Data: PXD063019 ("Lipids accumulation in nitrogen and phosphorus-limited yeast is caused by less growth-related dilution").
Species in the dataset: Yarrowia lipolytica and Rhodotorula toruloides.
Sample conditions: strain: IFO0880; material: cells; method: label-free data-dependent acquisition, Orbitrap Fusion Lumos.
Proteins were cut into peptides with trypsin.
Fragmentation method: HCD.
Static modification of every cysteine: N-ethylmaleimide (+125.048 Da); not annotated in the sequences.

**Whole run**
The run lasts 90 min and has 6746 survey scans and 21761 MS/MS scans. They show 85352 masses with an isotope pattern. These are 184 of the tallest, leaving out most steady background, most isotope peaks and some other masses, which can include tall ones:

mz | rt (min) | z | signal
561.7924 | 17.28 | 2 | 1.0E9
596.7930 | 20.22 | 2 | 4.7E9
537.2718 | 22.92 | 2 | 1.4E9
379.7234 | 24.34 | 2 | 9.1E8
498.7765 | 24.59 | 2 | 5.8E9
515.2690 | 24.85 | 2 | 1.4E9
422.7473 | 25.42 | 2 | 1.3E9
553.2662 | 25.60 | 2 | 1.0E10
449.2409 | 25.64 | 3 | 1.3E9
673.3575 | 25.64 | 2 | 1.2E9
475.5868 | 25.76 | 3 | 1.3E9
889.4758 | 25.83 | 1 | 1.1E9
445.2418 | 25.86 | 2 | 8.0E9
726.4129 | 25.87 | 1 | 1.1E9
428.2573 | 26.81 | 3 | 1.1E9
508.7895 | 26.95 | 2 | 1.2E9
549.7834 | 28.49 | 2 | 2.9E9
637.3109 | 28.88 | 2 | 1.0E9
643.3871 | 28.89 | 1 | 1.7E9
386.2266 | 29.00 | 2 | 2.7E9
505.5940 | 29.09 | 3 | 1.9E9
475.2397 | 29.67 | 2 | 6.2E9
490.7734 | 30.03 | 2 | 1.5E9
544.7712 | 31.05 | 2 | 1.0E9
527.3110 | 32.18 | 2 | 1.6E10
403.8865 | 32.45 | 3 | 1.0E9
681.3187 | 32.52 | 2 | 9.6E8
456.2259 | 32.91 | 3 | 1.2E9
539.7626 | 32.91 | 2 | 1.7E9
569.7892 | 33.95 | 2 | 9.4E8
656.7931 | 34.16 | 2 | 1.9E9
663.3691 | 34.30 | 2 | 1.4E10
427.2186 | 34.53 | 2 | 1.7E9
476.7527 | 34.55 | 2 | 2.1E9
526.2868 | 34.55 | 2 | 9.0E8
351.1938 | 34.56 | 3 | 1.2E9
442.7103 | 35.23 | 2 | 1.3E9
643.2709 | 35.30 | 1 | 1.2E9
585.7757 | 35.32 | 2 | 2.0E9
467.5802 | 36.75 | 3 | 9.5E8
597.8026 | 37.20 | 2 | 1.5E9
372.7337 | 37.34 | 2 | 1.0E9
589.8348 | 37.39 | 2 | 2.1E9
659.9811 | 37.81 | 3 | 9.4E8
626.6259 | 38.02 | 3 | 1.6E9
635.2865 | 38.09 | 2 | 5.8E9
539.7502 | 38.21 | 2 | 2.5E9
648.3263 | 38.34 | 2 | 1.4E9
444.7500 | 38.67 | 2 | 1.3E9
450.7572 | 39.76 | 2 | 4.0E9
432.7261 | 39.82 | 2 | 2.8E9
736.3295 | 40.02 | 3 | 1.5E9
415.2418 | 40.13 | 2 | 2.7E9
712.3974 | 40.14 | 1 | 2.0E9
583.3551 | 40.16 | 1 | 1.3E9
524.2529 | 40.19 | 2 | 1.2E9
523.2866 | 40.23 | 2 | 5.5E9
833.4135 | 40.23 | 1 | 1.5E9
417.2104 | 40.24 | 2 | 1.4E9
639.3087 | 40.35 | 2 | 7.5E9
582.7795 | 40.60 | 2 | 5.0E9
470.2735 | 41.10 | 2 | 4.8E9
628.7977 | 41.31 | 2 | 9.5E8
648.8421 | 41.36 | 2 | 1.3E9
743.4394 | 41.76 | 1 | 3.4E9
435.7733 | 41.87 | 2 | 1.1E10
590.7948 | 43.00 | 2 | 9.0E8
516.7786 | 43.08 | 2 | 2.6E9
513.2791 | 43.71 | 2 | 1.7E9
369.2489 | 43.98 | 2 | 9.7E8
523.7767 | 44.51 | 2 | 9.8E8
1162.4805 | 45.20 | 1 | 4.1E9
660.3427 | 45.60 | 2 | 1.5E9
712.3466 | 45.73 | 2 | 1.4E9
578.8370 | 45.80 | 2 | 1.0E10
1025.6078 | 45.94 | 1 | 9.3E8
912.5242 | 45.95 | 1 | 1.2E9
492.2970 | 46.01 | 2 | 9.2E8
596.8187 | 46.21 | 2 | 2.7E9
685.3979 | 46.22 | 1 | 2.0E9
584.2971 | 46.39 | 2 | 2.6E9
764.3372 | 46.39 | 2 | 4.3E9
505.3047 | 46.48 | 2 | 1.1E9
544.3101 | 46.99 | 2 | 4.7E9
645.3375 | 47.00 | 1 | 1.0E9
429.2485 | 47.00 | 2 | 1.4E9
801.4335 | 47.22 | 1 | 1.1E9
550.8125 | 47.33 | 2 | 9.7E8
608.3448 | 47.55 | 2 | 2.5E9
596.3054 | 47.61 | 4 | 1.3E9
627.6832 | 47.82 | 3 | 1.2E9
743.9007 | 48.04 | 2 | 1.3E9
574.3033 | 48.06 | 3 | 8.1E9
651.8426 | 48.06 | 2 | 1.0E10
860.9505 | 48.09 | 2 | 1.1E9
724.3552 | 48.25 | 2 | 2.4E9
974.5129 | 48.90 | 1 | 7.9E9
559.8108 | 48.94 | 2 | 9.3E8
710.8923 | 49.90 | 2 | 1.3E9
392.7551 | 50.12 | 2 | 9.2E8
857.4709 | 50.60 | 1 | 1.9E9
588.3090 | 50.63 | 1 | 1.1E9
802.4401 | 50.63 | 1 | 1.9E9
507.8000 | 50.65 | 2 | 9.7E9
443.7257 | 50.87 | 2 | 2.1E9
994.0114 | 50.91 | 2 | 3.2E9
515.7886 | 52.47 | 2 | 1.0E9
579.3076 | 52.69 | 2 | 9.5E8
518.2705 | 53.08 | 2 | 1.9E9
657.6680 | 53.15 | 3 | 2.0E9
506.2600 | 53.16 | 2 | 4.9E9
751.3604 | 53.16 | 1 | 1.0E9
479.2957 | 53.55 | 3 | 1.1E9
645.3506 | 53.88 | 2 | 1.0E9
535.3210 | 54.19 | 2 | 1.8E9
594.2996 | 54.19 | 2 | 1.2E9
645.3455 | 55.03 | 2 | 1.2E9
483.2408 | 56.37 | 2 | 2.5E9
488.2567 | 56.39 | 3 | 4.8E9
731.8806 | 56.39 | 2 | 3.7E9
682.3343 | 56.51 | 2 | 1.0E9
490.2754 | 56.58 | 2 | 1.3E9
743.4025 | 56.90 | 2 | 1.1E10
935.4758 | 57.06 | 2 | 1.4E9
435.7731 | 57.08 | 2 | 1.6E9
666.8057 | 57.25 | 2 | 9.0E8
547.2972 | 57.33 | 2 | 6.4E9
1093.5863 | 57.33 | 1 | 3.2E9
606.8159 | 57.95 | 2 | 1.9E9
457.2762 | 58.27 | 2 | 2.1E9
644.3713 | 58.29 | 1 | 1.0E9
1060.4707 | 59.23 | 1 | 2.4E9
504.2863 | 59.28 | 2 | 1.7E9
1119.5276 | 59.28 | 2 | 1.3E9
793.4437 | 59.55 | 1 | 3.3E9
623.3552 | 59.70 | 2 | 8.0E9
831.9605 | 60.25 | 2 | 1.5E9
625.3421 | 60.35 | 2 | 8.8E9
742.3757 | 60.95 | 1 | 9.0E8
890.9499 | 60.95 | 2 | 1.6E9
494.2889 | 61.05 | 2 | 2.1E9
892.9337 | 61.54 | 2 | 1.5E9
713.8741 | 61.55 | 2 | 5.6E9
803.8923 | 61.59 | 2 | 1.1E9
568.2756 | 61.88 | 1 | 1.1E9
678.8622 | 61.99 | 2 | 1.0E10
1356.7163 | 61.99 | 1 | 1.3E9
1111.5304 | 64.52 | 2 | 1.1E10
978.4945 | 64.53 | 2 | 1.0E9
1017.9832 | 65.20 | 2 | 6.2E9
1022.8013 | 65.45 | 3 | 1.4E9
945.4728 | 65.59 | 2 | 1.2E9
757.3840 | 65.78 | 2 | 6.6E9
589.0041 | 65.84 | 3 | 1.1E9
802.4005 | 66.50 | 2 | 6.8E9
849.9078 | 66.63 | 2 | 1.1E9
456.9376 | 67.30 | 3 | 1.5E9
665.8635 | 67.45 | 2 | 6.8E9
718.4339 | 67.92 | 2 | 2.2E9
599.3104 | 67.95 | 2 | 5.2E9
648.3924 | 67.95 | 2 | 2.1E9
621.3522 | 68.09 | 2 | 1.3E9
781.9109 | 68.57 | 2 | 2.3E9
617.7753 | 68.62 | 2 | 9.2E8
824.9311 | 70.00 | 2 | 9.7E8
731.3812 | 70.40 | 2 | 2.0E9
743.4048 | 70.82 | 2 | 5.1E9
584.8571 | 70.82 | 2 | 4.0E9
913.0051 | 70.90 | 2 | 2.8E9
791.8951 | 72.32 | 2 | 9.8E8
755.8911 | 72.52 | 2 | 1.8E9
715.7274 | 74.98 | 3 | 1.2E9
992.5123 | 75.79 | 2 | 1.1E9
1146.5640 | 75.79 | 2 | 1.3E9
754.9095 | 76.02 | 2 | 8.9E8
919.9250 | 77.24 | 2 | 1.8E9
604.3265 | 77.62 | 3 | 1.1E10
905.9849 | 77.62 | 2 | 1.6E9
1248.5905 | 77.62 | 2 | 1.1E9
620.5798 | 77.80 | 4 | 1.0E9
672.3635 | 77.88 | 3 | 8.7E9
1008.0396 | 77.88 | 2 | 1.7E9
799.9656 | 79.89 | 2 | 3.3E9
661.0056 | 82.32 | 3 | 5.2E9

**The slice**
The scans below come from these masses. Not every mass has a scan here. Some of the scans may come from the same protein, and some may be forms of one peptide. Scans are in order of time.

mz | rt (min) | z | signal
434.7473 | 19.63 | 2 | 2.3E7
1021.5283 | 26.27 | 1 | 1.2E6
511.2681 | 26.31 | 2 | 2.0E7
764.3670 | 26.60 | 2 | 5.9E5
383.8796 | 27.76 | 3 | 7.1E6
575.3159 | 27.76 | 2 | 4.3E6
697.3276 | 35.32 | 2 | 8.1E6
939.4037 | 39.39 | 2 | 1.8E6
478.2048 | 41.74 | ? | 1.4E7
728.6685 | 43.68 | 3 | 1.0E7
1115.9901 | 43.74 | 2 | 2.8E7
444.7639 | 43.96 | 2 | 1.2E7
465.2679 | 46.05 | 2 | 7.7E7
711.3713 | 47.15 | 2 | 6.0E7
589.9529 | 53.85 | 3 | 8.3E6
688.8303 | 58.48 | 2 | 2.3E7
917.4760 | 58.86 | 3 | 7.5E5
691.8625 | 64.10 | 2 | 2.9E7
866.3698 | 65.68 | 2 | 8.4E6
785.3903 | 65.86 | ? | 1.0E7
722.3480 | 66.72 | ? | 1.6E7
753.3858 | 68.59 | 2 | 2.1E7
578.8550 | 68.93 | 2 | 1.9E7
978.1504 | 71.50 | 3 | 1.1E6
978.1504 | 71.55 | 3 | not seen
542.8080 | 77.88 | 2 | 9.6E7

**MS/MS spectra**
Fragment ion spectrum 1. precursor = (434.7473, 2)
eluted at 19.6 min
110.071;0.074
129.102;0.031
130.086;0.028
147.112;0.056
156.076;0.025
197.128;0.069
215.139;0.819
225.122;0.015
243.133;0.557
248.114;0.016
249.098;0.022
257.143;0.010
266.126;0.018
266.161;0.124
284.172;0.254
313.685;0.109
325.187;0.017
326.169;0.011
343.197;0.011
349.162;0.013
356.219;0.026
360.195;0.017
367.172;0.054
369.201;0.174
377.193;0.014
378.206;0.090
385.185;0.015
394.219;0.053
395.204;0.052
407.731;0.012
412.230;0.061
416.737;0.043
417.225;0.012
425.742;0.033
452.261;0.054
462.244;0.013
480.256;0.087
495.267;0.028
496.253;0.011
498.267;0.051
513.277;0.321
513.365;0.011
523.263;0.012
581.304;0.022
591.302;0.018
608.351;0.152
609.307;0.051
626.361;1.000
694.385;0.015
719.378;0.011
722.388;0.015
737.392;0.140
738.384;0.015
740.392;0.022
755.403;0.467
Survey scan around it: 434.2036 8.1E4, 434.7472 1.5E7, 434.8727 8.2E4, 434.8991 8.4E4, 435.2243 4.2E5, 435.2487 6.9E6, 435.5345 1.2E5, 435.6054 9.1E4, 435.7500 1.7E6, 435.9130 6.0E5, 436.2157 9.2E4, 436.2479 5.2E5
Fragment matches: 626.36 y5 | 215.14 a2 | 243.13 b2 | 755.40 y6 | 513.28 y4 | 284.17 y2 | 369.20 y6-H2O^2+ | 608.35 y5-H2O | 737.39 y6-H2O | 266.16 y2-H2O | 313.69 y5^2+ | 378.21 y6^2+ | 480.26 int. LTQH | 110.07 H immonium | 412.23 y3 | 147.11 y1 | 367.17 int. TQH | 394.22 y3-H2O | 395.20 y3-NH3 | 425.74 parent-H2O^2+ | 129.10 y1-H2O | 130.09 y1-NH3 | 495.27 y4-H2O | 356.22 b3 | 266.13 int. QH | 325.19 int. LTQ-H2O | 694.39 a6 | 722.39 b6 | 225.12 b2-H2O | 738.38 y6-NH3 | 349.16 int. TQH-H2O | 496.25 y4-NH3 | 343.20 int. LTQ | 257.14 y4^2+
Peptide: LELTQHK
Estimated confidence: 99%

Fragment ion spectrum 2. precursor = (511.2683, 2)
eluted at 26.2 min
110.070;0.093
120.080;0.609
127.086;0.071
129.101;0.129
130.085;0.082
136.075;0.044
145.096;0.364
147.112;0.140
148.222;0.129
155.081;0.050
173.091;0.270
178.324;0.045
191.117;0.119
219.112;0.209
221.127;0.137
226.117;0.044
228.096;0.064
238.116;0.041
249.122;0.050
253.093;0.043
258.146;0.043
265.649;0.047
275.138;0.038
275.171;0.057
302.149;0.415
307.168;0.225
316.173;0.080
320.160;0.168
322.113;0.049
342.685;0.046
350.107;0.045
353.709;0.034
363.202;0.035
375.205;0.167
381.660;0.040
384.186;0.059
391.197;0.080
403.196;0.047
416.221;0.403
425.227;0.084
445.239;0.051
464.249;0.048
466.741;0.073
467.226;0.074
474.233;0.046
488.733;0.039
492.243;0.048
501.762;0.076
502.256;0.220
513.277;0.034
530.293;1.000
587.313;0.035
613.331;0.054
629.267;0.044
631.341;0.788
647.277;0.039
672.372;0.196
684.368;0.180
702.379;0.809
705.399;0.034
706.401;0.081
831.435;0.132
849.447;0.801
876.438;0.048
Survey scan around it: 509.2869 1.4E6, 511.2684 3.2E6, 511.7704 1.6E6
Fragment matches: 530.29 y5 | 702.38 y7 | 849.45 y8 | 631.34 y6 | 120.08 F immonium | 302.15 b3-H2O | 145.10 a2 | 173.09 b2 | 307.17 y6-H2O^2+ | 219.11 int. FA | 684.37 y7-H2O | 320.16 b3 | 147.11 y1 | 221.13 int. TF-CO | 831.44 y8-H2O | 129.10 y1-H2O | 191.12 int. FA-CO | 425.23 y8^2+ | 130.09 y1-NH3 | 391.20 b4 | 316.17 y6^2+ | 466.74 y9-H2O^2+ | 384.19 int. PSAQ | 275.17 y2 | 613.33 y6-H2O | 155.08 b2-H2O | 249.12 int. TF | 464.25 a5 | 492.24 b5 | 265.65 y5^2+ | 474.23 b5-H2O | 342.69 y7-H2O^2+ | 258.15 y2-NH3 | 363.20 a4
Peptide: ATFATPSAQK
Estimated confidence: 99%

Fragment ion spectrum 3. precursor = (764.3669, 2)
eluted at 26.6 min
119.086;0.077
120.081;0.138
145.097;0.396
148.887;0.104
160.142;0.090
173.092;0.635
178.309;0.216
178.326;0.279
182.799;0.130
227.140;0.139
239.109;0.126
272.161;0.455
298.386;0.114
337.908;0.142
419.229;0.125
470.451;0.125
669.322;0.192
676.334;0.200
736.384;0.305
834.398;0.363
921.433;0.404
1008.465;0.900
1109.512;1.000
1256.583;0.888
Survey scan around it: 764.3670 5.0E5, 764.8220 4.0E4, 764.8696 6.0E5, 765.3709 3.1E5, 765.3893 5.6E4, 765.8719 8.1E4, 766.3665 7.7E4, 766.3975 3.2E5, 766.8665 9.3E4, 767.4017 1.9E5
Fragment matches: 1109.51 y11 | 1008.47 y10 | 1256.58 y12 | 173.09 b2 | 272.16 b3 | 921.43 y9 | 145.10 a2 | 834.40 y8 | 676.33 y6 | 669.32 y13-H2O^2+ | 120.08 F immonium | 419.23 b4
Peptide: TAVFTSSASSQQGEK
Estimated confidence: 99%

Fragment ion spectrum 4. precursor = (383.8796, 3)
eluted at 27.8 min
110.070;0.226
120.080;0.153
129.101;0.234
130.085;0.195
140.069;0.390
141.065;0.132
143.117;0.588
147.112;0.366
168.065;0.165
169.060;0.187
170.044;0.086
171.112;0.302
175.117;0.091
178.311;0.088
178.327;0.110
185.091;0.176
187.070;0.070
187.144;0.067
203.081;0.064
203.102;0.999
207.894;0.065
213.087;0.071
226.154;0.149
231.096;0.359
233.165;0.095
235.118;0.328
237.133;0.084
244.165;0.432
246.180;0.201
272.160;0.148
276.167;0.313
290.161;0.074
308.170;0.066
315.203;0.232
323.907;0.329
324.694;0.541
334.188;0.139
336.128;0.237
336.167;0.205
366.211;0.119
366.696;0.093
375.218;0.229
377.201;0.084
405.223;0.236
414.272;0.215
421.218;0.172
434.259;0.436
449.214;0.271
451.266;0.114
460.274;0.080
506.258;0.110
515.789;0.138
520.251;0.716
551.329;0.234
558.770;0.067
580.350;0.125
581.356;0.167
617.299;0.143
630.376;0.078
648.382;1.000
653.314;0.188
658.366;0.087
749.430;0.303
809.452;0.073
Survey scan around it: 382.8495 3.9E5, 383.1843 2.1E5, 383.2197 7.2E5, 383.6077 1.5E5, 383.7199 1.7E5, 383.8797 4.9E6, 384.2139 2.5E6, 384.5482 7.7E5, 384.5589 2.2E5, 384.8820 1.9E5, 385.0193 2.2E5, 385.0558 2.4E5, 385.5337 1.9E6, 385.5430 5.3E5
Fragment matches: 648.38 y6 | 203.10 a2 | 143.12 int. GL-CO | 324.69 y6^2+ | 244.17 y2 | 147.11 y1 | 231.10 b2 | 235.12 int. PH | 276.17 y5^2+ | 749.43 y7 | 171.11 int. GL | 405.22 int. PHVA | 129.10 y1-H2O | 551.33 y5 | 315.20 y3 | 375.22 y7^2+ | 110.07 H immonium | 414.27 y4 | 336.17 int. TPH | 130.09 y1-NH3 | 169.06 int. EG-H2O | 226.15 y2-H2O | 272.16 int. GLT | 334.19 int. PHV | 515.79 y10-H2O^2+ | 366.21 y7-H2O^2+ | 451.27 y9-H2O^2+ | 237.13 int. HV | 460.27 y9^2+ | 213.09 b2-H2O | 187.07 int. EG | 308.17 int. HVA
Peptide: TEGLTPHVAPK
Estimated confidence: 99%

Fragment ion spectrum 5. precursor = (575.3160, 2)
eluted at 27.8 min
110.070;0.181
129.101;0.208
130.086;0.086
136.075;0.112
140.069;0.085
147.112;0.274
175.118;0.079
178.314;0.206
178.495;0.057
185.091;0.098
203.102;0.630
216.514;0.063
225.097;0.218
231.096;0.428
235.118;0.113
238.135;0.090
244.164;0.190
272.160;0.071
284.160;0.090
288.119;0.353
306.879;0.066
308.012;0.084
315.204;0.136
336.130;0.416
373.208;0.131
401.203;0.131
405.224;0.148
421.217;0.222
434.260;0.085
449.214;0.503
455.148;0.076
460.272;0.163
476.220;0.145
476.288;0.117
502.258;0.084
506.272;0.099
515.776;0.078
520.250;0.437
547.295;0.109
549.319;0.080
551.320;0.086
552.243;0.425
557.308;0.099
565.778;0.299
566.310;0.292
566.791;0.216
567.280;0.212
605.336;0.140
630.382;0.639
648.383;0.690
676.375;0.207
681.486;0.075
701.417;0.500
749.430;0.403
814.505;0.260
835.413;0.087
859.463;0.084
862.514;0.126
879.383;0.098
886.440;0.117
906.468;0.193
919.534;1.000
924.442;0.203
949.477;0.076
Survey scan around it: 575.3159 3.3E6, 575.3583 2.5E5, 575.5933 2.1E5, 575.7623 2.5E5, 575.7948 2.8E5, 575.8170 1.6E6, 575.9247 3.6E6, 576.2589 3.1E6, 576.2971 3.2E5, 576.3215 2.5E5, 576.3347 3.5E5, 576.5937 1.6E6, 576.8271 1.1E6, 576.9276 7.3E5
The same neutral mass as scan 4, at another charge and at about the same time. Recurring here: that scan's b2, y1, y2, y3, y6, y7 and y9^2+.
Fragment matches: 919.53 y9 | 648.38 y6 | 203.10 a2 | 231.10 b2 | 749.43 y7 | 288.12 b3 | 566.31 parent-H2O^2+ | 147.11 y1 | 129.10 y1-H2O | 906.47 b9 | 244.16 y2 | 110.07 H immonium | 460.27 y9^2+ | 405.22 int. PHVA | 315.20 y3 | 401.20 b4 | 373.21 a4 | 862.51 y8 | 235.12 int. PH | 130.09 y1-NH3 | 502.26 b5 | 272.16 int. GLT
Peptide: TEGLTPHVAPK
Estimated confidence: 99%

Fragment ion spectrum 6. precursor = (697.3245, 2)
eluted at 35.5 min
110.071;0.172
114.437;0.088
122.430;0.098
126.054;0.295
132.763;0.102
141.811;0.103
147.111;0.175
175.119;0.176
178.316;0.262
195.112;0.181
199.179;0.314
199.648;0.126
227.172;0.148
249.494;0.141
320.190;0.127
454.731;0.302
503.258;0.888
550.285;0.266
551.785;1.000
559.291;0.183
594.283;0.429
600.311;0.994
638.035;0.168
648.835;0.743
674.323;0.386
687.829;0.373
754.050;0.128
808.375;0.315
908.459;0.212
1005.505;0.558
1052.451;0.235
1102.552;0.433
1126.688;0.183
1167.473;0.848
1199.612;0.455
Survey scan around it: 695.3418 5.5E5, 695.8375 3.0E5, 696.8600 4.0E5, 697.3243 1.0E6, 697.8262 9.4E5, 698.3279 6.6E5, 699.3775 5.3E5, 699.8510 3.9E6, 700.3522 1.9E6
Fragment matches: 1167.47 y11 | 594.28 y6 | 808.38 y8 | 199.18 a2 | 1052.45 y10 | 175.12 y1 | 227.17 b2
Peptide: LLDDEDVGTSSSR
Estimated confidence: 90%

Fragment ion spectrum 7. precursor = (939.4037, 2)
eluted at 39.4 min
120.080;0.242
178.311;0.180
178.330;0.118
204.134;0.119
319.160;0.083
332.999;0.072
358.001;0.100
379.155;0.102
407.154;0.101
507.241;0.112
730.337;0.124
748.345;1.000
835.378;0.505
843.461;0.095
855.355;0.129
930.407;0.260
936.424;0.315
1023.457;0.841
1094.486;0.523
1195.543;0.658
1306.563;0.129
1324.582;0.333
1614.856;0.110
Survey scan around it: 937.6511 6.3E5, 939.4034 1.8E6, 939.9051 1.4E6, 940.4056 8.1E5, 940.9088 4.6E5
Fragment matches: 748.35 y8 | 1023.46 y11 | 1195.54 y13 | 1094.49 y12 | 835.38 y9 | 1324.58 y14 | 936.42 y10 | 930.41 parent-H2O^2+ | 120.08 F immonium | 855.36 b8 | 1306.56 y14-H2O | 730.34 y8-H2O | 204.13 y2 | 507.24 y5 | 407.15 b4 | 319.16 y3
Peptide: FDSGFETASTSPGSTSDGK
Estimated confidence: 99%

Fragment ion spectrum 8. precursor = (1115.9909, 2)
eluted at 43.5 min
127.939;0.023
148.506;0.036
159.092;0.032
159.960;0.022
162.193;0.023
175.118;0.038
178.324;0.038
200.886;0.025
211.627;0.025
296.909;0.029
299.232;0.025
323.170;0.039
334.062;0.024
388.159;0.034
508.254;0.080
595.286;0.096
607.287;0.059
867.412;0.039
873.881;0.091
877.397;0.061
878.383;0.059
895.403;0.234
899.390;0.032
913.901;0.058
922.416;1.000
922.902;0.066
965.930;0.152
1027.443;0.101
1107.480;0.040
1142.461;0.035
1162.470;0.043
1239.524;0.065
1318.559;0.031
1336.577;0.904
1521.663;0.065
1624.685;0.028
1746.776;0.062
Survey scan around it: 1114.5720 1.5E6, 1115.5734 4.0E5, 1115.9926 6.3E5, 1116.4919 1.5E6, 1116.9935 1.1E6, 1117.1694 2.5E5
Fragment matches: 922.42 y16^2+ | 1336.58 y11 | 895.40 b8 | 965.93 y17^2+ | 1027.44 y8 | 873.88 y15^2+ | 1239.52 y10 | 1521.66 y13 | 1746.78 y15 | 877.40 b8-H2O | 607.29 y5 | 878.38 b8-NH3 | 913.90 y16-NH3^2+ | 1107.48 parent-NH3^2+ | 323.17 int. PPQ | 867.41 a8 | 175.12 y1 | 1142.46 y9 | 388.16 b3 | 159.09 W immonium | 899.39 y7 | 1318.56 y11-H2O | 1624.69 b14
Peptide: WNSPPQGQPPDQEYGPYDR
Estimated confidence: 99%

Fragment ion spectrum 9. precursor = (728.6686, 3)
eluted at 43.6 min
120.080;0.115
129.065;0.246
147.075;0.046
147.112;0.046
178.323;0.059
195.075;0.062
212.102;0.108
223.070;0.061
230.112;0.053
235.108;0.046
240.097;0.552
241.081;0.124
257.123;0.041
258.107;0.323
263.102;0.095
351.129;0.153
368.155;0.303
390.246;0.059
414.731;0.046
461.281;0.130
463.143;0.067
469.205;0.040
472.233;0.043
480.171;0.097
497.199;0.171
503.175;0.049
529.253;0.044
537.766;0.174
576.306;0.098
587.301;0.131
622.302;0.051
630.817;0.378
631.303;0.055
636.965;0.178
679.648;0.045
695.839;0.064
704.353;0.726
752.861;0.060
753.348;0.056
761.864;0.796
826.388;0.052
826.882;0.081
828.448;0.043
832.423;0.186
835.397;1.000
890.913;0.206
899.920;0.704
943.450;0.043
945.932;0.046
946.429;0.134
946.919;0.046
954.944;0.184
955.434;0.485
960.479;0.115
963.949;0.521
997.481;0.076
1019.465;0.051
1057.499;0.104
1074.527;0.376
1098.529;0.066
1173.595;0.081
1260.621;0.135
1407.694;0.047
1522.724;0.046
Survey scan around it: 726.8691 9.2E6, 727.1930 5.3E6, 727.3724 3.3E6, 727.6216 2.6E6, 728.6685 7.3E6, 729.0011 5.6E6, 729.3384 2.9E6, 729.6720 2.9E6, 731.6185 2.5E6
Fragment matches: 835.40 y14^2+ | 761.86 y13^2+ | 704.35 y12^2+ | 899.92 y15^2+ | 240.10 b2-H2O | 963.95 y16^2+ | 955.43 y16-NH3^2+ | 630.82 y11^2+ | 1074.53 y9 | 258.11 b2 | 368.16 b3-H2O | 890.91 y15-H2O^2+ | 832.42 y7 | 954.94 y16-H2O^2+ | 537.77 y9^2+ | 497.20 b4-H2O | 1260.62 y11 | 587.30 y10^2+ | 461.28 y4 | 241.08 b2-NH3 | 960.48 y8 | 120.08 F immonium | 1057.50 y9-NH3 | 576.31 y5 | 263.10 int. FD | 1173.60 y10 | 826.88 y14-NH3^2+ | 695.84 y12-NH3^2+ | 752.86 y13-H2O^2+ | 390.25 y3 | 753.35 y13-NH3^2+ | 230.11 a2 | 826.39 y14-H2O^2+ | 622.30 y11-NH3^2+ | 1407.69 y12 | 235.11 int. FS | 1522.72 y13 | 147.11 y1 | 529.25 y9-NH3^2+ | 472.23 y8-NH3^2+ | 943.45 y8-NH3 | 257.12 int. QQ
Peptide: EQQEFDFSVNQQQDASRK
Estimated confidence: 99%

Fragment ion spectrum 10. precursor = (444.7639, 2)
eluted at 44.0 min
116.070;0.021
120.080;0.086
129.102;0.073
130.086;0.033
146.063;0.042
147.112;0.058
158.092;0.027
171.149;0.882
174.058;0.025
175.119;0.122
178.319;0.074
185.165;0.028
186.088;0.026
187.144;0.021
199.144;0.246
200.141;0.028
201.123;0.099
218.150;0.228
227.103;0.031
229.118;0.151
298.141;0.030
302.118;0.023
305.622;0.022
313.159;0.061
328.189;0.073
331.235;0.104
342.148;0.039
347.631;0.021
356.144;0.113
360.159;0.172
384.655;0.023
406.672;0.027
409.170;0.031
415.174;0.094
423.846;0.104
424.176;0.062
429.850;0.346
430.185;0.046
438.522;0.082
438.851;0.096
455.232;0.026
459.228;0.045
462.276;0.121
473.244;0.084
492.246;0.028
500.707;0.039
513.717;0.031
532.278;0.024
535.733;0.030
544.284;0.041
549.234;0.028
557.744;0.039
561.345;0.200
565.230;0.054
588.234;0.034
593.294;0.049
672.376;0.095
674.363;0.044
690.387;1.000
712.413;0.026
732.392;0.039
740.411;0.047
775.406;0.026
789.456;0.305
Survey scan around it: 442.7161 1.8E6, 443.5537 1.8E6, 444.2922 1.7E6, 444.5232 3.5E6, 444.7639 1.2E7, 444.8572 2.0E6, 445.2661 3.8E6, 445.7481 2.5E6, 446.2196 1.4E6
Fragment matches: 690.39 y6 | 171.15 a2 | 789.46 y7 | 199.14 b2 | 218.15 y2 | 561.35 y5 | 360.16 int. EVM | 229.12 int. VE | 462.28 y4 | 331.24 y3 | 201.12 y2-NH3 | 672.38 y6-H2O | 473.24 int. EVMI | 328.19 b3 | 129.10 y1-H2O | 147.11 y1 | 459.23 int. VEVM | 342.15 int. EVM-H2O | 130.09 y1-NH3 | 200.14 y2-H2O
Peptide: VVEVMIAK
Estimated confidence: 99%

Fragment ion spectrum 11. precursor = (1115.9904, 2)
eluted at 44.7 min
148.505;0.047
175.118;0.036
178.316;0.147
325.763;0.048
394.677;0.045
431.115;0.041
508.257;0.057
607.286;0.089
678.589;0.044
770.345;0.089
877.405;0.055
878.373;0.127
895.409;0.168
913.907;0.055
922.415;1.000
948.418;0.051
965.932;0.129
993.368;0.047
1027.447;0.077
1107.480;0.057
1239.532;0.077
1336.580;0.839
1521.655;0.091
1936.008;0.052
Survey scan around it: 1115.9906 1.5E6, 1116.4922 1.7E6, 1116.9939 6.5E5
The same precursor as scan 8. The peaks in common include scan 8's y1, y5, y8, y10, y11, y13, y16^2+ and y17^2+.
Fragment matches: 922.42 y16^2+ | 1336.58 y11 | 895.41 b8 | 965.93 y17^2+ | 878.37 b8-NH3 | 1521.66 y13 | 770.35 y6 | 607.29 y5 | 1027.45 y8 | 1239.53 y10 | 1107.48 parent-NH3^2+ | 877.41 b8-H2O | 913.91 y16-NH3^2+ | 175.12 y1
Peptide: WNSPPQGQPPDQEYGPYDR
Estimated confidence: 99%

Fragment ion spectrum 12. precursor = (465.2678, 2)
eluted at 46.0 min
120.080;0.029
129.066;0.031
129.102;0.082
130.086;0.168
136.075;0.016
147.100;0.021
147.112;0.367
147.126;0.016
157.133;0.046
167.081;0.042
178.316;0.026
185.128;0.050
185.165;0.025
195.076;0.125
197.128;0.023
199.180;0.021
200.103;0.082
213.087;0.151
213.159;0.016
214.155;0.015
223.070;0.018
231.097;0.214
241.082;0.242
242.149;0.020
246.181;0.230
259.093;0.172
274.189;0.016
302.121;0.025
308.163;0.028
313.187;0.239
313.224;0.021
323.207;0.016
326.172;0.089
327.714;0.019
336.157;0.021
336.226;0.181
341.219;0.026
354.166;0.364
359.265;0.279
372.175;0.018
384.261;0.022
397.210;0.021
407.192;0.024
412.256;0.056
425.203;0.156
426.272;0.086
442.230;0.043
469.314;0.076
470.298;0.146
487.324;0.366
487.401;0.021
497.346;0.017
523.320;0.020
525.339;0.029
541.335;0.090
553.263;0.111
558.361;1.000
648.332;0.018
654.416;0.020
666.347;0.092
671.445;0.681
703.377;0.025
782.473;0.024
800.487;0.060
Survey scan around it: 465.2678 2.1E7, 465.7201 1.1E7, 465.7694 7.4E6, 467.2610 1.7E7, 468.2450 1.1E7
Fragment matches: 558.36 y5 | 671.45 y6 | 147.11 y1 | 487.32 y4 | 354.17 b3-H2O | 359.27 y3 | 241.08 b2-H2O | 313.19 int. LAQ | 246.18 y2 | 231.10 a2 | 336.23 y6^2+ | 259.09 b2 | 130.09 y1-NH3 | 425.20 b4-H2O | 470.30 y4-NH3 | 553.26 b5-H2O | 666.35 b6-H2O | 541.34 y5-NH3 | 426.27 int. LAQL | 129.10 y1-H2O | 200.10 int. AQ | 469.31 y4-H2O | 800.49 y7 | 412.26 int. AQLV | 185.13 int. LA | 157.13 int. LA-CO | 442.23 int. ELAQ | 341.22 int. QLV | 185.17 int. LV-CO | 782.47 y7-H2O | 654.42 y6-NH3 | 242.15 int. QL | 327.71 y6-NH3^2+ | 372.18 b3 | 213.16 int. LV | 214.16 int. QL-CO
Peptide: EELAQLVK
Estimated confidence: 99%

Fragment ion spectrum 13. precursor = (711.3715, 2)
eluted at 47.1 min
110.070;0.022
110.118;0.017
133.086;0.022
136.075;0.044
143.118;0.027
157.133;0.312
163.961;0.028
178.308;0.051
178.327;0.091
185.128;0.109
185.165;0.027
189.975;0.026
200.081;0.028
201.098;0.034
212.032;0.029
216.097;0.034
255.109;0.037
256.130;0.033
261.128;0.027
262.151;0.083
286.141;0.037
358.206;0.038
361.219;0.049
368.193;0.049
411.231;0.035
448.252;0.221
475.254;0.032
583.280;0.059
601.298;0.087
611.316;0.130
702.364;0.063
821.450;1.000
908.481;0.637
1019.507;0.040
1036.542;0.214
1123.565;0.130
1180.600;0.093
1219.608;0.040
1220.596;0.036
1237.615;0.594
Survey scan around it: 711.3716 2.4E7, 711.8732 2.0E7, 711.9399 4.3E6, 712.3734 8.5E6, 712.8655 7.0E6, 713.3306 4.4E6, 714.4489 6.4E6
Fragment matches: 821.45 y7 | 908.48 y8 | 1237.62 y12 | 157.13 a2 | 448.25 y4 | 1036.54 y9 | 611.32 y5 | 1123.57 y10 | 185.13 b2 | 1180.60 y11 | 601.30 b7 | 262.15 y2 | 702.36 parent-H2O^2+ | 583.28 b7-H2O | 368.19 b5-H2O | 361.22 y3 | 136.08 Y immonium | 1219.61 y12-H2O | 1019.51 y9-NH3 | 1220.60 y12-NH3 | 411.23 y7^2+ | 216.10 int. SQ
Peptide: ALGGSQSPLYSVSR
Estimated confidence: 99%

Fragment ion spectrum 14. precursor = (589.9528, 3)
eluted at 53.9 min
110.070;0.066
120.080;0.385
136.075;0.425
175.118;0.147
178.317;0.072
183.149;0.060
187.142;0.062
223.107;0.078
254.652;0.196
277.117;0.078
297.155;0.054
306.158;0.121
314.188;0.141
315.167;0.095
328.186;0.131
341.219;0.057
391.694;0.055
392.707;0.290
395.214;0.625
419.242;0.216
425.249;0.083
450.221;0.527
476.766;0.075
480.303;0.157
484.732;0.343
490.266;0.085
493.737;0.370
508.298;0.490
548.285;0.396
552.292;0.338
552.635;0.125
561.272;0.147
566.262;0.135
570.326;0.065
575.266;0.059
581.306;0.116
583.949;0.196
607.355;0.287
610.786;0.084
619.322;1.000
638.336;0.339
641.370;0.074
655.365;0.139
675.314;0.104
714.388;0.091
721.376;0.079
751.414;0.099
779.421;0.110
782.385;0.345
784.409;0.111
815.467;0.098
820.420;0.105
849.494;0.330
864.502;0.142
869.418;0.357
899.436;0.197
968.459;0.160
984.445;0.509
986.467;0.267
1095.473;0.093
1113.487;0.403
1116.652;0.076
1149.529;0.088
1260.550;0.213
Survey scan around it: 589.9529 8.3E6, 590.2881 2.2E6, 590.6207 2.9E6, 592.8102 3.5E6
Fragment matches: 619.32 y5 | 395.21 b3 | 450.22 b7^2+ | 984.45 y8 | 508.30 b4 | 136.08 Y immonium | 1113.49 y9 | 548.29 y4 | 120.08 F immonium | 493.74 b8^2+ | 869.42 y7 | 782.39 y6 | 484.73 b8-H2O^2+ | 638.34 b5-NH3 | 392.71 b6^2+ | 986.47 b8 | 419.24 y3 | 1260.55 y10 | 899.44 b7 | 254.65 b4^2+ | 583.95 parent-H2O^3+ | 968.46 b8-H2O | 480.30 a4 | 175.12 y1 | 655.37 b5 | 566.26 b9-H2O^2+ | 328.19 b5^2+ | 306.16 y2 | 784.41 b6 | 675.31 b11^2+ | 1095.47 y9-H2O | 1149.53 b9 | 610.79 b10^2+ | 277.12 int. FE | 110.07 H immonium | 575.27 b9^2+ | 391.69 y6^2+
Peptide: RTHIFEDSYAEIMR
Estimated confidence: 99%

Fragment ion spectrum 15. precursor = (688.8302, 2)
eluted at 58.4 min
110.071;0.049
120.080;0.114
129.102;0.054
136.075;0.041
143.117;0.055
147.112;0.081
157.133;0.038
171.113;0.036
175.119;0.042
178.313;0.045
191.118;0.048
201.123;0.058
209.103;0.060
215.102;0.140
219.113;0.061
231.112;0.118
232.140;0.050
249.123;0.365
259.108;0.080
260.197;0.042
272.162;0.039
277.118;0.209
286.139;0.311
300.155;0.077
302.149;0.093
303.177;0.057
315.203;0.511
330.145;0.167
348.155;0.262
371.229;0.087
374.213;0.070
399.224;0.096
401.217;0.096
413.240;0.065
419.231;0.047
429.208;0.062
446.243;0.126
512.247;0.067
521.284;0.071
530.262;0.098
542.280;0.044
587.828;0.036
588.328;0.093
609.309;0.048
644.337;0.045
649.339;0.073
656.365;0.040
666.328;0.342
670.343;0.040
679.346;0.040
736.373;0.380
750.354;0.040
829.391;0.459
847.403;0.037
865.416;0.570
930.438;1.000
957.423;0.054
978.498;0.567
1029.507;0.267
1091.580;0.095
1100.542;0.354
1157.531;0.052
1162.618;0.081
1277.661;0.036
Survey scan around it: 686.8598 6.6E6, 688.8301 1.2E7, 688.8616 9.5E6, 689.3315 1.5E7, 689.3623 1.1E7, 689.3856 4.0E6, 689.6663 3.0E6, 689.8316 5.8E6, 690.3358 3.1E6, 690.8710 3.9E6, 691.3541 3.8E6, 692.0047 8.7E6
Fragment matches: 930.44 y8 | 315.20 y3 | 829.39 y7 | 249.12 a2 | 1100.54 y10 | 666.33 y6 | 1029.51 y9 | 348.16 b3 | 277.12 b2 | 330.15 b3-H2O | 446.24 y4 | 120.08 F immonium | 530.26 b5-H2O | 147.11 y1 | 259.11 b2-H2O | 219.11 int. FA | 201.12 y2-NH3 | 143.12 int. AV-CO | 129.10 y1-H2O | 191.12 int. FA-CO | 609.31 y5 | 419.23 int. FAVT | 136.08 Y immonium | 272.16 int. AVT | 171.11 int. AV
Peptide: EFAVTYGYMPAK
Estimated confidence: 99%
Probable second peptide in the scan: VDALLESQFAAGR [z=2] - 175.12 y1 | 215.10 b2 | 232.14 y2 | 286.14 b3 | 303.18 y3 | 374.21 y4 | 399.22 b4 | 521.28 y5 | 649.34 y6 | 736.37 y7 | 865.42 y8 | 978.50 y9 | 1091.58 y10 | 1162.62 y11

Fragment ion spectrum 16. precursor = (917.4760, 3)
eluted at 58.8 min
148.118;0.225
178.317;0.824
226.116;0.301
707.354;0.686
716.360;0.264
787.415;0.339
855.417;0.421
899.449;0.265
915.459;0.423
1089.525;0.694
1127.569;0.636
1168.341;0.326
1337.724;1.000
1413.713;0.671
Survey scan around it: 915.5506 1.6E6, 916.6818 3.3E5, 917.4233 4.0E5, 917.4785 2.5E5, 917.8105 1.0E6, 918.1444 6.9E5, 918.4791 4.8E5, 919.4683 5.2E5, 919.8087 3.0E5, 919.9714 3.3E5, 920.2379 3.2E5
Fragment matches: 1337.72 b15 | 1089.53 y13 | 707.35 y16^2+ | 1413.71 y16 | 1127.57 b13 | 915.46 y11 | 787.42 y9 | 226.12 int. PQ | 716.36 y8
Peptide: RGSGSGAASPIVSPLPQVSSGAAAAGEAAAR
Estimated confidence: 60%

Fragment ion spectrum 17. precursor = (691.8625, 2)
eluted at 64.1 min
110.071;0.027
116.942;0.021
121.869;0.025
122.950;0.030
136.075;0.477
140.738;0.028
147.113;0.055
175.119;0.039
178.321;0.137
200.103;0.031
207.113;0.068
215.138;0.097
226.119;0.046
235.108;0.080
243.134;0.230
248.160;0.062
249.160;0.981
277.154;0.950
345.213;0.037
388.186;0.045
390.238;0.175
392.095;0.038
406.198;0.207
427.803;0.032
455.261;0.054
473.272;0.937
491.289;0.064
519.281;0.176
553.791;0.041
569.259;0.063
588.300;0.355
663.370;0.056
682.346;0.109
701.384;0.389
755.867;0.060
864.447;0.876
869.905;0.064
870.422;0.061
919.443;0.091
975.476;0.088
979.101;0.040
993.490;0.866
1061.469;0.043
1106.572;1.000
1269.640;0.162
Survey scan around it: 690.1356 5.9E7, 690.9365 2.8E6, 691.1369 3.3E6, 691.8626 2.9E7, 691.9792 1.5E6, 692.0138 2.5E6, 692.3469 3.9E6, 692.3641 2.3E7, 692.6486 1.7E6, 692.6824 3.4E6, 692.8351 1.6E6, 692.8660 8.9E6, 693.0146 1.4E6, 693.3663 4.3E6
Fragment matches: 1106.57 y9 | 249.16 a2 | 277.15 b2 | 473.27 y4 | 864.45 y7 | 993.49 y8 | 136.08 Y immonium | 701.38 y6 | 588.30 y5 | 243.13 int. LE | 406.20 int. YLE | 519.28 b4 | 390.24 b3 | 1269.64 y10 | 682.35 b5 | 215.14 int. LE-CO | 975.48 y8-H2O | 491.29 a4 | 569.26 int. YLEY | 248.16 y2 | 147.11 y1 | 455.26 y4-H2O | 226.12 int. PQ | 388.19 int. YLE-H2O | 553.79 y9^2+
Peptide: LYLEYIDPQTK
Estimated confidence: 99%

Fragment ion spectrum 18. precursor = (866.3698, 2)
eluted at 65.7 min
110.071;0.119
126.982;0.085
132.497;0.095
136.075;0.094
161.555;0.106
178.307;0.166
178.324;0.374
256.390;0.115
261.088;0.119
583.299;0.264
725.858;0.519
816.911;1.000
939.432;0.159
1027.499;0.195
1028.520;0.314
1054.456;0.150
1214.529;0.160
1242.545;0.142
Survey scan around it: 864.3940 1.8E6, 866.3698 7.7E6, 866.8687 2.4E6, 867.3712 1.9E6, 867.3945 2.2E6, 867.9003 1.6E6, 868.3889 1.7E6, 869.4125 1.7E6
Fragment matches: 939.43 y7 | 1054.46 y8 | 1242.55 y10 | 261.09 b2
Peptide: METGASTDFGNVCFK
Estimated confidence: 90%

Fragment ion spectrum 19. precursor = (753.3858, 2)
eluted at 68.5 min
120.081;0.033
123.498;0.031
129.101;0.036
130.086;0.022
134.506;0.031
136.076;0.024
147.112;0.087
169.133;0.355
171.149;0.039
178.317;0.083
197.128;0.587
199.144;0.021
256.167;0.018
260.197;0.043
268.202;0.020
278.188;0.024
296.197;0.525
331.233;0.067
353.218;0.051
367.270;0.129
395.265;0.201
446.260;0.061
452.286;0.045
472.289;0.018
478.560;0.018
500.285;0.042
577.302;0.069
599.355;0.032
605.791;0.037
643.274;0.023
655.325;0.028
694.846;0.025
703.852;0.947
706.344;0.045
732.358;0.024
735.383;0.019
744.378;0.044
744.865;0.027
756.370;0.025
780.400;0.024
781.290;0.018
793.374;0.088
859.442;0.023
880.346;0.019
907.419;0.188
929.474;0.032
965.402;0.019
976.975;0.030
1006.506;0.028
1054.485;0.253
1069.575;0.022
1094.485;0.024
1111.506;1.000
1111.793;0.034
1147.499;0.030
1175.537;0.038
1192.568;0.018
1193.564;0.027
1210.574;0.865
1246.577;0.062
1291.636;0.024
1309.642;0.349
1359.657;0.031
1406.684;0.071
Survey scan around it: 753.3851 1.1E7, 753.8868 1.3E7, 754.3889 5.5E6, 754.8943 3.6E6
Fragment matches: 1111.51 y10 | 703.85 y13^2+ | 1210.57 y11 | 197.13 b2 | 296.20 b3 | 169.13 a2 | 1309.64 y12 | 1054.49 y9 | 395.27 b4 | 907.42 y8 | 367.27 a4 | 793.37 y7 | 147.11 y1 | 1406.68 y13 | 577.30 y5 | 331.23 y3 | 1246.58 b12 | 446.26 y4 | 353.22 int. PVVG | 706.34 y6 | 452.29 b5 | 744.38 parent-H2O^2+ | 260.20 y2 | 500.29 int. PVVGF | 171.15 int. VV-CO | 1175.54 b11 | 605.79 y11^2+ | 129.10 y1-H2O | 120.08 F immonium | 599.36 b6 | 929.47 b9 | 1359.66 b13 | 655.33 y12^2+ | 1193.56 y11-H2O isotope | 694.85 y13-H2O^2+ | 278.19 b3-H2O | 1094.49 y10-NH3 | 1291.64 y12-H2O | 130.09 y1-NH3 | 199.14 int. VV | 268.20 a3 | 1192.57 y11-H2O | 256.17 int. VVG
Peptide: VPVVGFNSEMDALK
Estimated confidence: 99%

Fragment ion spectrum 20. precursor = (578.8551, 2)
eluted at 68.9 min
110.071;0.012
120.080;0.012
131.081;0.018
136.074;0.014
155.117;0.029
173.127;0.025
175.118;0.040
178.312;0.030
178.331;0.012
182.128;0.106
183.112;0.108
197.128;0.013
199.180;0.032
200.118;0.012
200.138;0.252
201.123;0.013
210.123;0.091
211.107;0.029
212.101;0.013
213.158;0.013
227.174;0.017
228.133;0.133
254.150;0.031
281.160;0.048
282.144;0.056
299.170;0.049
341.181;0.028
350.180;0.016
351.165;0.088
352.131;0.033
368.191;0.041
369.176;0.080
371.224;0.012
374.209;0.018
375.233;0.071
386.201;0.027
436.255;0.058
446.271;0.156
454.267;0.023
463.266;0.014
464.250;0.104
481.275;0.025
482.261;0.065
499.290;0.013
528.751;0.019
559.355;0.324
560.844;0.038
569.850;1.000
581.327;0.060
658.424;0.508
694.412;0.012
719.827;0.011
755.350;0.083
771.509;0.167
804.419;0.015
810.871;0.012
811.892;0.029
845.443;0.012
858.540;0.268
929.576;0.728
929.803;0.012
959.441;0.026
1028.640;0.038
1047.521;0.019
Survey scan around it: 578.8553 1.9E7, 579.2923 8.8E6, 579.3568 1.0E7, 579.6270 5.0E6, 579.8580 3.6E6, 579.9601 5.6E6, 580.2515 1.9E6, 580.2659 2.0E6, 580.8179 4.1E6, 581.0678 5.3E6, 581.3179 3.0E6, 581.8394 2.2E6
Fragment matches: 569.85 parent-H2O^2+ | 929.58 y9 | 658.42 y6 | 559.36 y5 | 858.54 y8 | 200.14 a2 | 771.51 y7 | 446.27 y4 | 228.13 b2 | 183.11 int. SI-H2O | 210.12 b2-H2O | 369.18 b4-NH3 | 375.23 y3 | 482.26 b5-NH3 | 581.33 b6-NH3 | 282.14 b3-NH3 | 299.17 b3 | 281.16 b3-H2O | 368.19 b4-H2O | 175.12 y1 | 1028.64 y10 | 211.11 b2-NH3 | 386.20 b4 | 173.13 int. SI-CO | 481.28 b5-H2O | 213.16 int. IV | 201.12 int. SI | 499.29 b5 | 694.41 b7-NH3
Peptide: QVASIVLASLR
Estimated confidence: 99%

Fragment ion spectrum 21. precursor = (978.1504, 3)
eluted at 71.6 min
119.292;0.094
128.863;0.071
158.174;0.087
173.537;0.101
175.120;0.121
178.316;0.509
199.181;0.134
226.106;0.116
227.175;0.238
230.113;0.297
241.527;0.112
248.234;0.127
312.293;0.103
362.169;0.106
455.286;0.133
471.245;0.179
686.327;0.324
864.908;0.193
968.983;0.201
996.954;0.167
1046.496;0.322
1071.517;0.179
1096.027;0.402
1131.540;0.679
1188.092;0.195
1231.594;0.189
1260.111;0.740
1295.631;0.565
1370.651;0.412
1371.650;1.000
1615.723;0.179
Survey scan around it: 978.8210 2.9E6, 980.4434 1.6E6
Fragment matches: 1260.11 y23^2+ | 1131.54 y20^2+ | 1295.63 y24^2+ | 1096.03 y19^2+ | 1046.50 y18^2+ | 230.11 b3 | 1188.09 y21^2+ | 1231.59 y22^2+ | 996.95 y17^2+
Peptide: SAALAGSLAVVEQNDLYRPGQAGESWDK
Estimated confidence: 90%

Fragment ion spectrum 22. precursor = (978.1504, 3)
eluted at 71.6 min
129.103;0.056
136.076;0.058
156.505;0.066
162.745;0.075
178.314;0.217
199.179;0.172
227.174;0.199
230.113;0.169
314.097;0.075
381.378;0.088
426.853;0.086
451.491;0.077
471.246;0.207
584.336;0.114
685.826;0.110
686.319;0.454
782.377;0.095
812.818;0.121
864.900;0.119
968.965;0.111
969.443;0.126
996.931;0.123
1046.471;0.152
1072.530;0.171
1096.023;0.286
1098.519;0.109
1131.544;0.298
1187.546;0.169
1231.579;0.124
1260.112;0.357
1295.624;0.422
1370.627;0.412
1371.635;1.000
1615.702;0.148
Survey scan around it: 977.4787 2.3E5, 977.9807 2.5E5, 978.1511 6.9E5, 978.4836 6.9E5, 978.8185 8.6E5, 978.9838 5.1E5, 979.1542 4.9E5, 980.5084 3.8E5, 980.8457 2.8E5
The same precursor as scan 21 and at about the same time. Recurring here: scan 21's b3, y19^2+, y20^2+, y22^2+, y23^2+ and y24^2+.
Fragment matches: 1295.62 y24^2+ | 1260.11 y23^2+ | 1131.54 y20^2+ | 1096.02 y19^2+ | 230.11 b3 | 1231.58 y22^2+ | 136.08 Y immonium | 129.10 y1-H2O
Peptide: SAALAGSLAVVEQNDLYRPGQAGESWDK
Estimated confidence: 90%

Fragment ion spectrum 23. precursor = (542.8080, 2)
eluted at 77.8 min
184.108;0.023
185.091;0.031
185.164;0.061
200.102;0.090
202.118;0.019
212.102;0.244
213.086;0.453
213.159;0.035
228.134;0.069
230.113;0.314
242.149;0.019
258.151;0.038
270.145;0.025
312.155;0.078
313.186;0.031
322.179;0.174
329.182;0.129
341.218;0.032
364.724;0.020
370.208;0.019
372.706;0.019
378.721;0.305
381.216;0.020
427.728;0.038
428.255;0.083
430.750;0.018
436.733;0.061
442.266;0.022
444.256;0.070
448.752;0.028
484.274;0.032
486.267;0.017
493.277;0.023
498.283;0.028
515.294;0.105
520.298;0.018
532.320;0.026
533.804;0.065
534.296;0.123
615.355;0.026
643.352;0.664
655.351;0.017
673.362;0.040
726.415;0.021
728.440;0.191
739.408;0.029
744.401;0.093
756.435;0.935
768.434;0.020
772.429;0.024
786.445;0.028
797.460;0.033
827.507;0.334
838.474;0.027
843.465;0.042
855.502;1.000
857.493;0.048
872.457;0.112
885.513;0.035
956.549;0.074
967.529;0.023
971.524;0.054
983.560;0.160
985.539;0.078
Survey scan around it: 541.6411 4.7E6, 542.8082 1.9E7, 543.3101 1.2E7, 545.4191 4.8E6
Fragment matches: no assignments
Peptide: unknown

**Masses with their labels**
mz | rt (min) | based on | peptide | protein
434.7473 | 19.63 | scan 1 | LELTQHK | Eukaryotic translation initiation factor 2A (A0A0K3CAE2)
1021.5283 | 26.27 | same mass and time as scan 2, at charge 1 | ATFATPSAQK | BY PROTMAP: gi|647394883|emb|CDR36117.1| RHTO0S01e14576g1_1 [Rhodosporidium toruloides] (A0A0K3C7C5)
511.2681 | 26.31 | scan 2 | ATFATPSAQK | BY PROTMAP: gi|647394883|emb|CDR36117.1| RHTO0S01e14576g1_1 [Rhodosporidium toruloides] (A0A0K3C7C5)
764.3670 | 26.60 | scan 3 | TAVFTSSASSQQGEK | Aminoacylase 1-like protein 2 (A0A0K3CDC0)
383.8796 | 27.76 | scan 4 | TEGLTPHVAPK | 3'-5' exonuclease domain-containing protein (A0A0K3C696)
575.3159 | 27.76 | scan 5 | TEGLTPHVAPK | 3'-5' exonuclease domain-containing protein (A0A0K3C696)
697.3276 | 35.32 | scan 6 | LLDDEDVGTSSSR | BY PROTMAP: gi|342319618|gb|EGU11565.1| Proteophosphoglycan ppg4 [Rhodotorula glutinis ATCC 204091] (A0A0K3CJJ5)
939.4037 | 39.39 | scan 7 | FDSGFETASTSPGSTSDGK | BY PROTMAP: gi|647403442|emb|CDR49556.1| RHTO0S28e00342g1_1 [Rhodosporidium toruloides] (A0A0K3CI09)
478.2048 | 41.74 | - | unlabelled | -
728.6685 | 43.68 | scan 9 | EQQEFDFSVNQQQDASRK | BY PROTMAP: gi|647403442|emb|CDR49556.1| RHTO0S28e00342g1_1 [Rhodosporidium toruloides] (A0A0K3CI09)
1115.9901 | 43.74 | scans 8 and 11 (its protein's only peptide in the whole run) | WNSPPQGQPPDQEYGPYDR | GYF domain-containing protein (A0A0K3CHJ1) (rests on one peptide)
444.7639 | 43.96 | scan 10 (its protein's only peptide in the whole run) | VVEVMIAK | guanosine-diphosphatase (A0A0K3CMQ3) (rests on one peptide)
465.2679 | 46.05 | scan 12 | EELAQLVK | 3'-5' exonuclease domain-containing protein (A0A0K3C696)
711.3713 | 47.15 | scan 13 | ALGGSQSPLYSVSR | BY PROTMAP: gi|647403442|emb|CDR49556.1| RHTO0S28e00342g1_1 [Rhodosporidium toruloides] (A0A0K3CI09)
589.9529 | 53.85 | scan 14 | RTHIFEDSYAEIMR | E3 ubiquitin-protein ligase (A0A511KGY4)
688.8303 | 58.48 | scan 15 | EFAVTYGYMPAK | Eukaryotic translation initiation factor 2A (A0A0K3CAE2)
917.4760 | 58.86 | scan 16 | RGSGSGAASPIVSPLPQVSSGAAAAGEAAAR (uncertain) | BY PROTMAP: gi|647403442|emb|CDR49556.1| RHTO0S28e00342g1_1 [Rhodosporidium toruloides] (A0A0K3CI09), if the peptide is right
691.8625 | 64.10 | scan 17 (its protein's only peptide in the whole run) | LYLEYIDPQTK | ubiquitinyl hydrolase 1 (A0A2T0A6B4) (rests on one peptide)
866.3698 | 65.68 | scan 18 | METGASTDFGNVCFK | Aminoacylase 1-like protein 2 (A0A0K3CDC0)
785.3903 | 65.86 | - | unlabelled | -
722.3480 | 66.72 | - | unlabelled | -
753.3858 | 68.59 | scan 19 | VPVVGFNSEMDALK | Aminoacylase 1-like protein 2 (A0A0K3CDC0)
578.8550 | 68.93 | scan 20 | QVASIVLASLR | BY PROTMAP: gi|647394883|emb|CDR36117.1| RHTO0S01e14576g1_1 [Rhodosporidium toruloides] (A0A0K3C7C5)
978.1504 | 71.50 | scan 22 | SAALAGSLAVVEQNDLYRPGQAGESWDK | BY PROTMAP: gi|647394883|emb|CDR36117.1| RHTO0S01e14576g1_1 [Rhodosporidium toruloides] (A0A0K3C7C5)
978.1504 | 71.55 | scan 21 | SAALAGSLAVVEQNDLYRPGQAGESWDK | BY PROTMAP: gi|647394883|emb|CDR36117.1| RHTO0S01e14576g1_1 [Rhodosporidium toruloides] (A0A0K3C7C5)
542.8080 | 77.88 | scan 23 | unlabelled | -

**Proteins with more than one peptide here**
- Scans 1 and 15: 2 peptides of Eukaryotic translation initiation factor 2A (FGENESH: predicted gene_2.535, A0A0K3CAE2). These scans cover residues 284-295 and 597-603 of its 622 residues.
- Scans 2, 20, 21 and 22: 3 peptides of BY PROTMAP: gi|647394883|emb|CDR36117.1| RHTO0S01e14576g1_1 [Rhodosporidium toruloides] (FGENESH: predicted gene_1.206, A0A0K3C7C5). These scans cover residues 308-317, 364-391 and 798-808 of its 1540 residues.
- Scans 3, 18 and 19: 3 peptides of Aminoacylase 1-like protein 2 (FGENESH: predicted gene_6.517, A0A0K3CDC0). These scans cover residues 165-193 and 422-436 of its 545 residues.
- Scans 4, 5 and 12: 2 peptides of 3'-5' exonuclease domain-containing protein (FGENESH: predicted gene_2.234, A0A0K3C696). These scans cover residues 595-602 and 807-817 of its 966 residues.
- Scans 7, 9 and 13: 3 peptides of BY PROTMAP: gi|647403442|emb|CDR49556.1| RHTO0S28e00342g1_1 [Rhodosporidium toruloides] (FGENESH: predicted gene_5.247, A0A0K3CI09). These scans cover residues 773-791, 959-976 and 1221-1234 of its 1715 residues. Scan 16 may belong here too.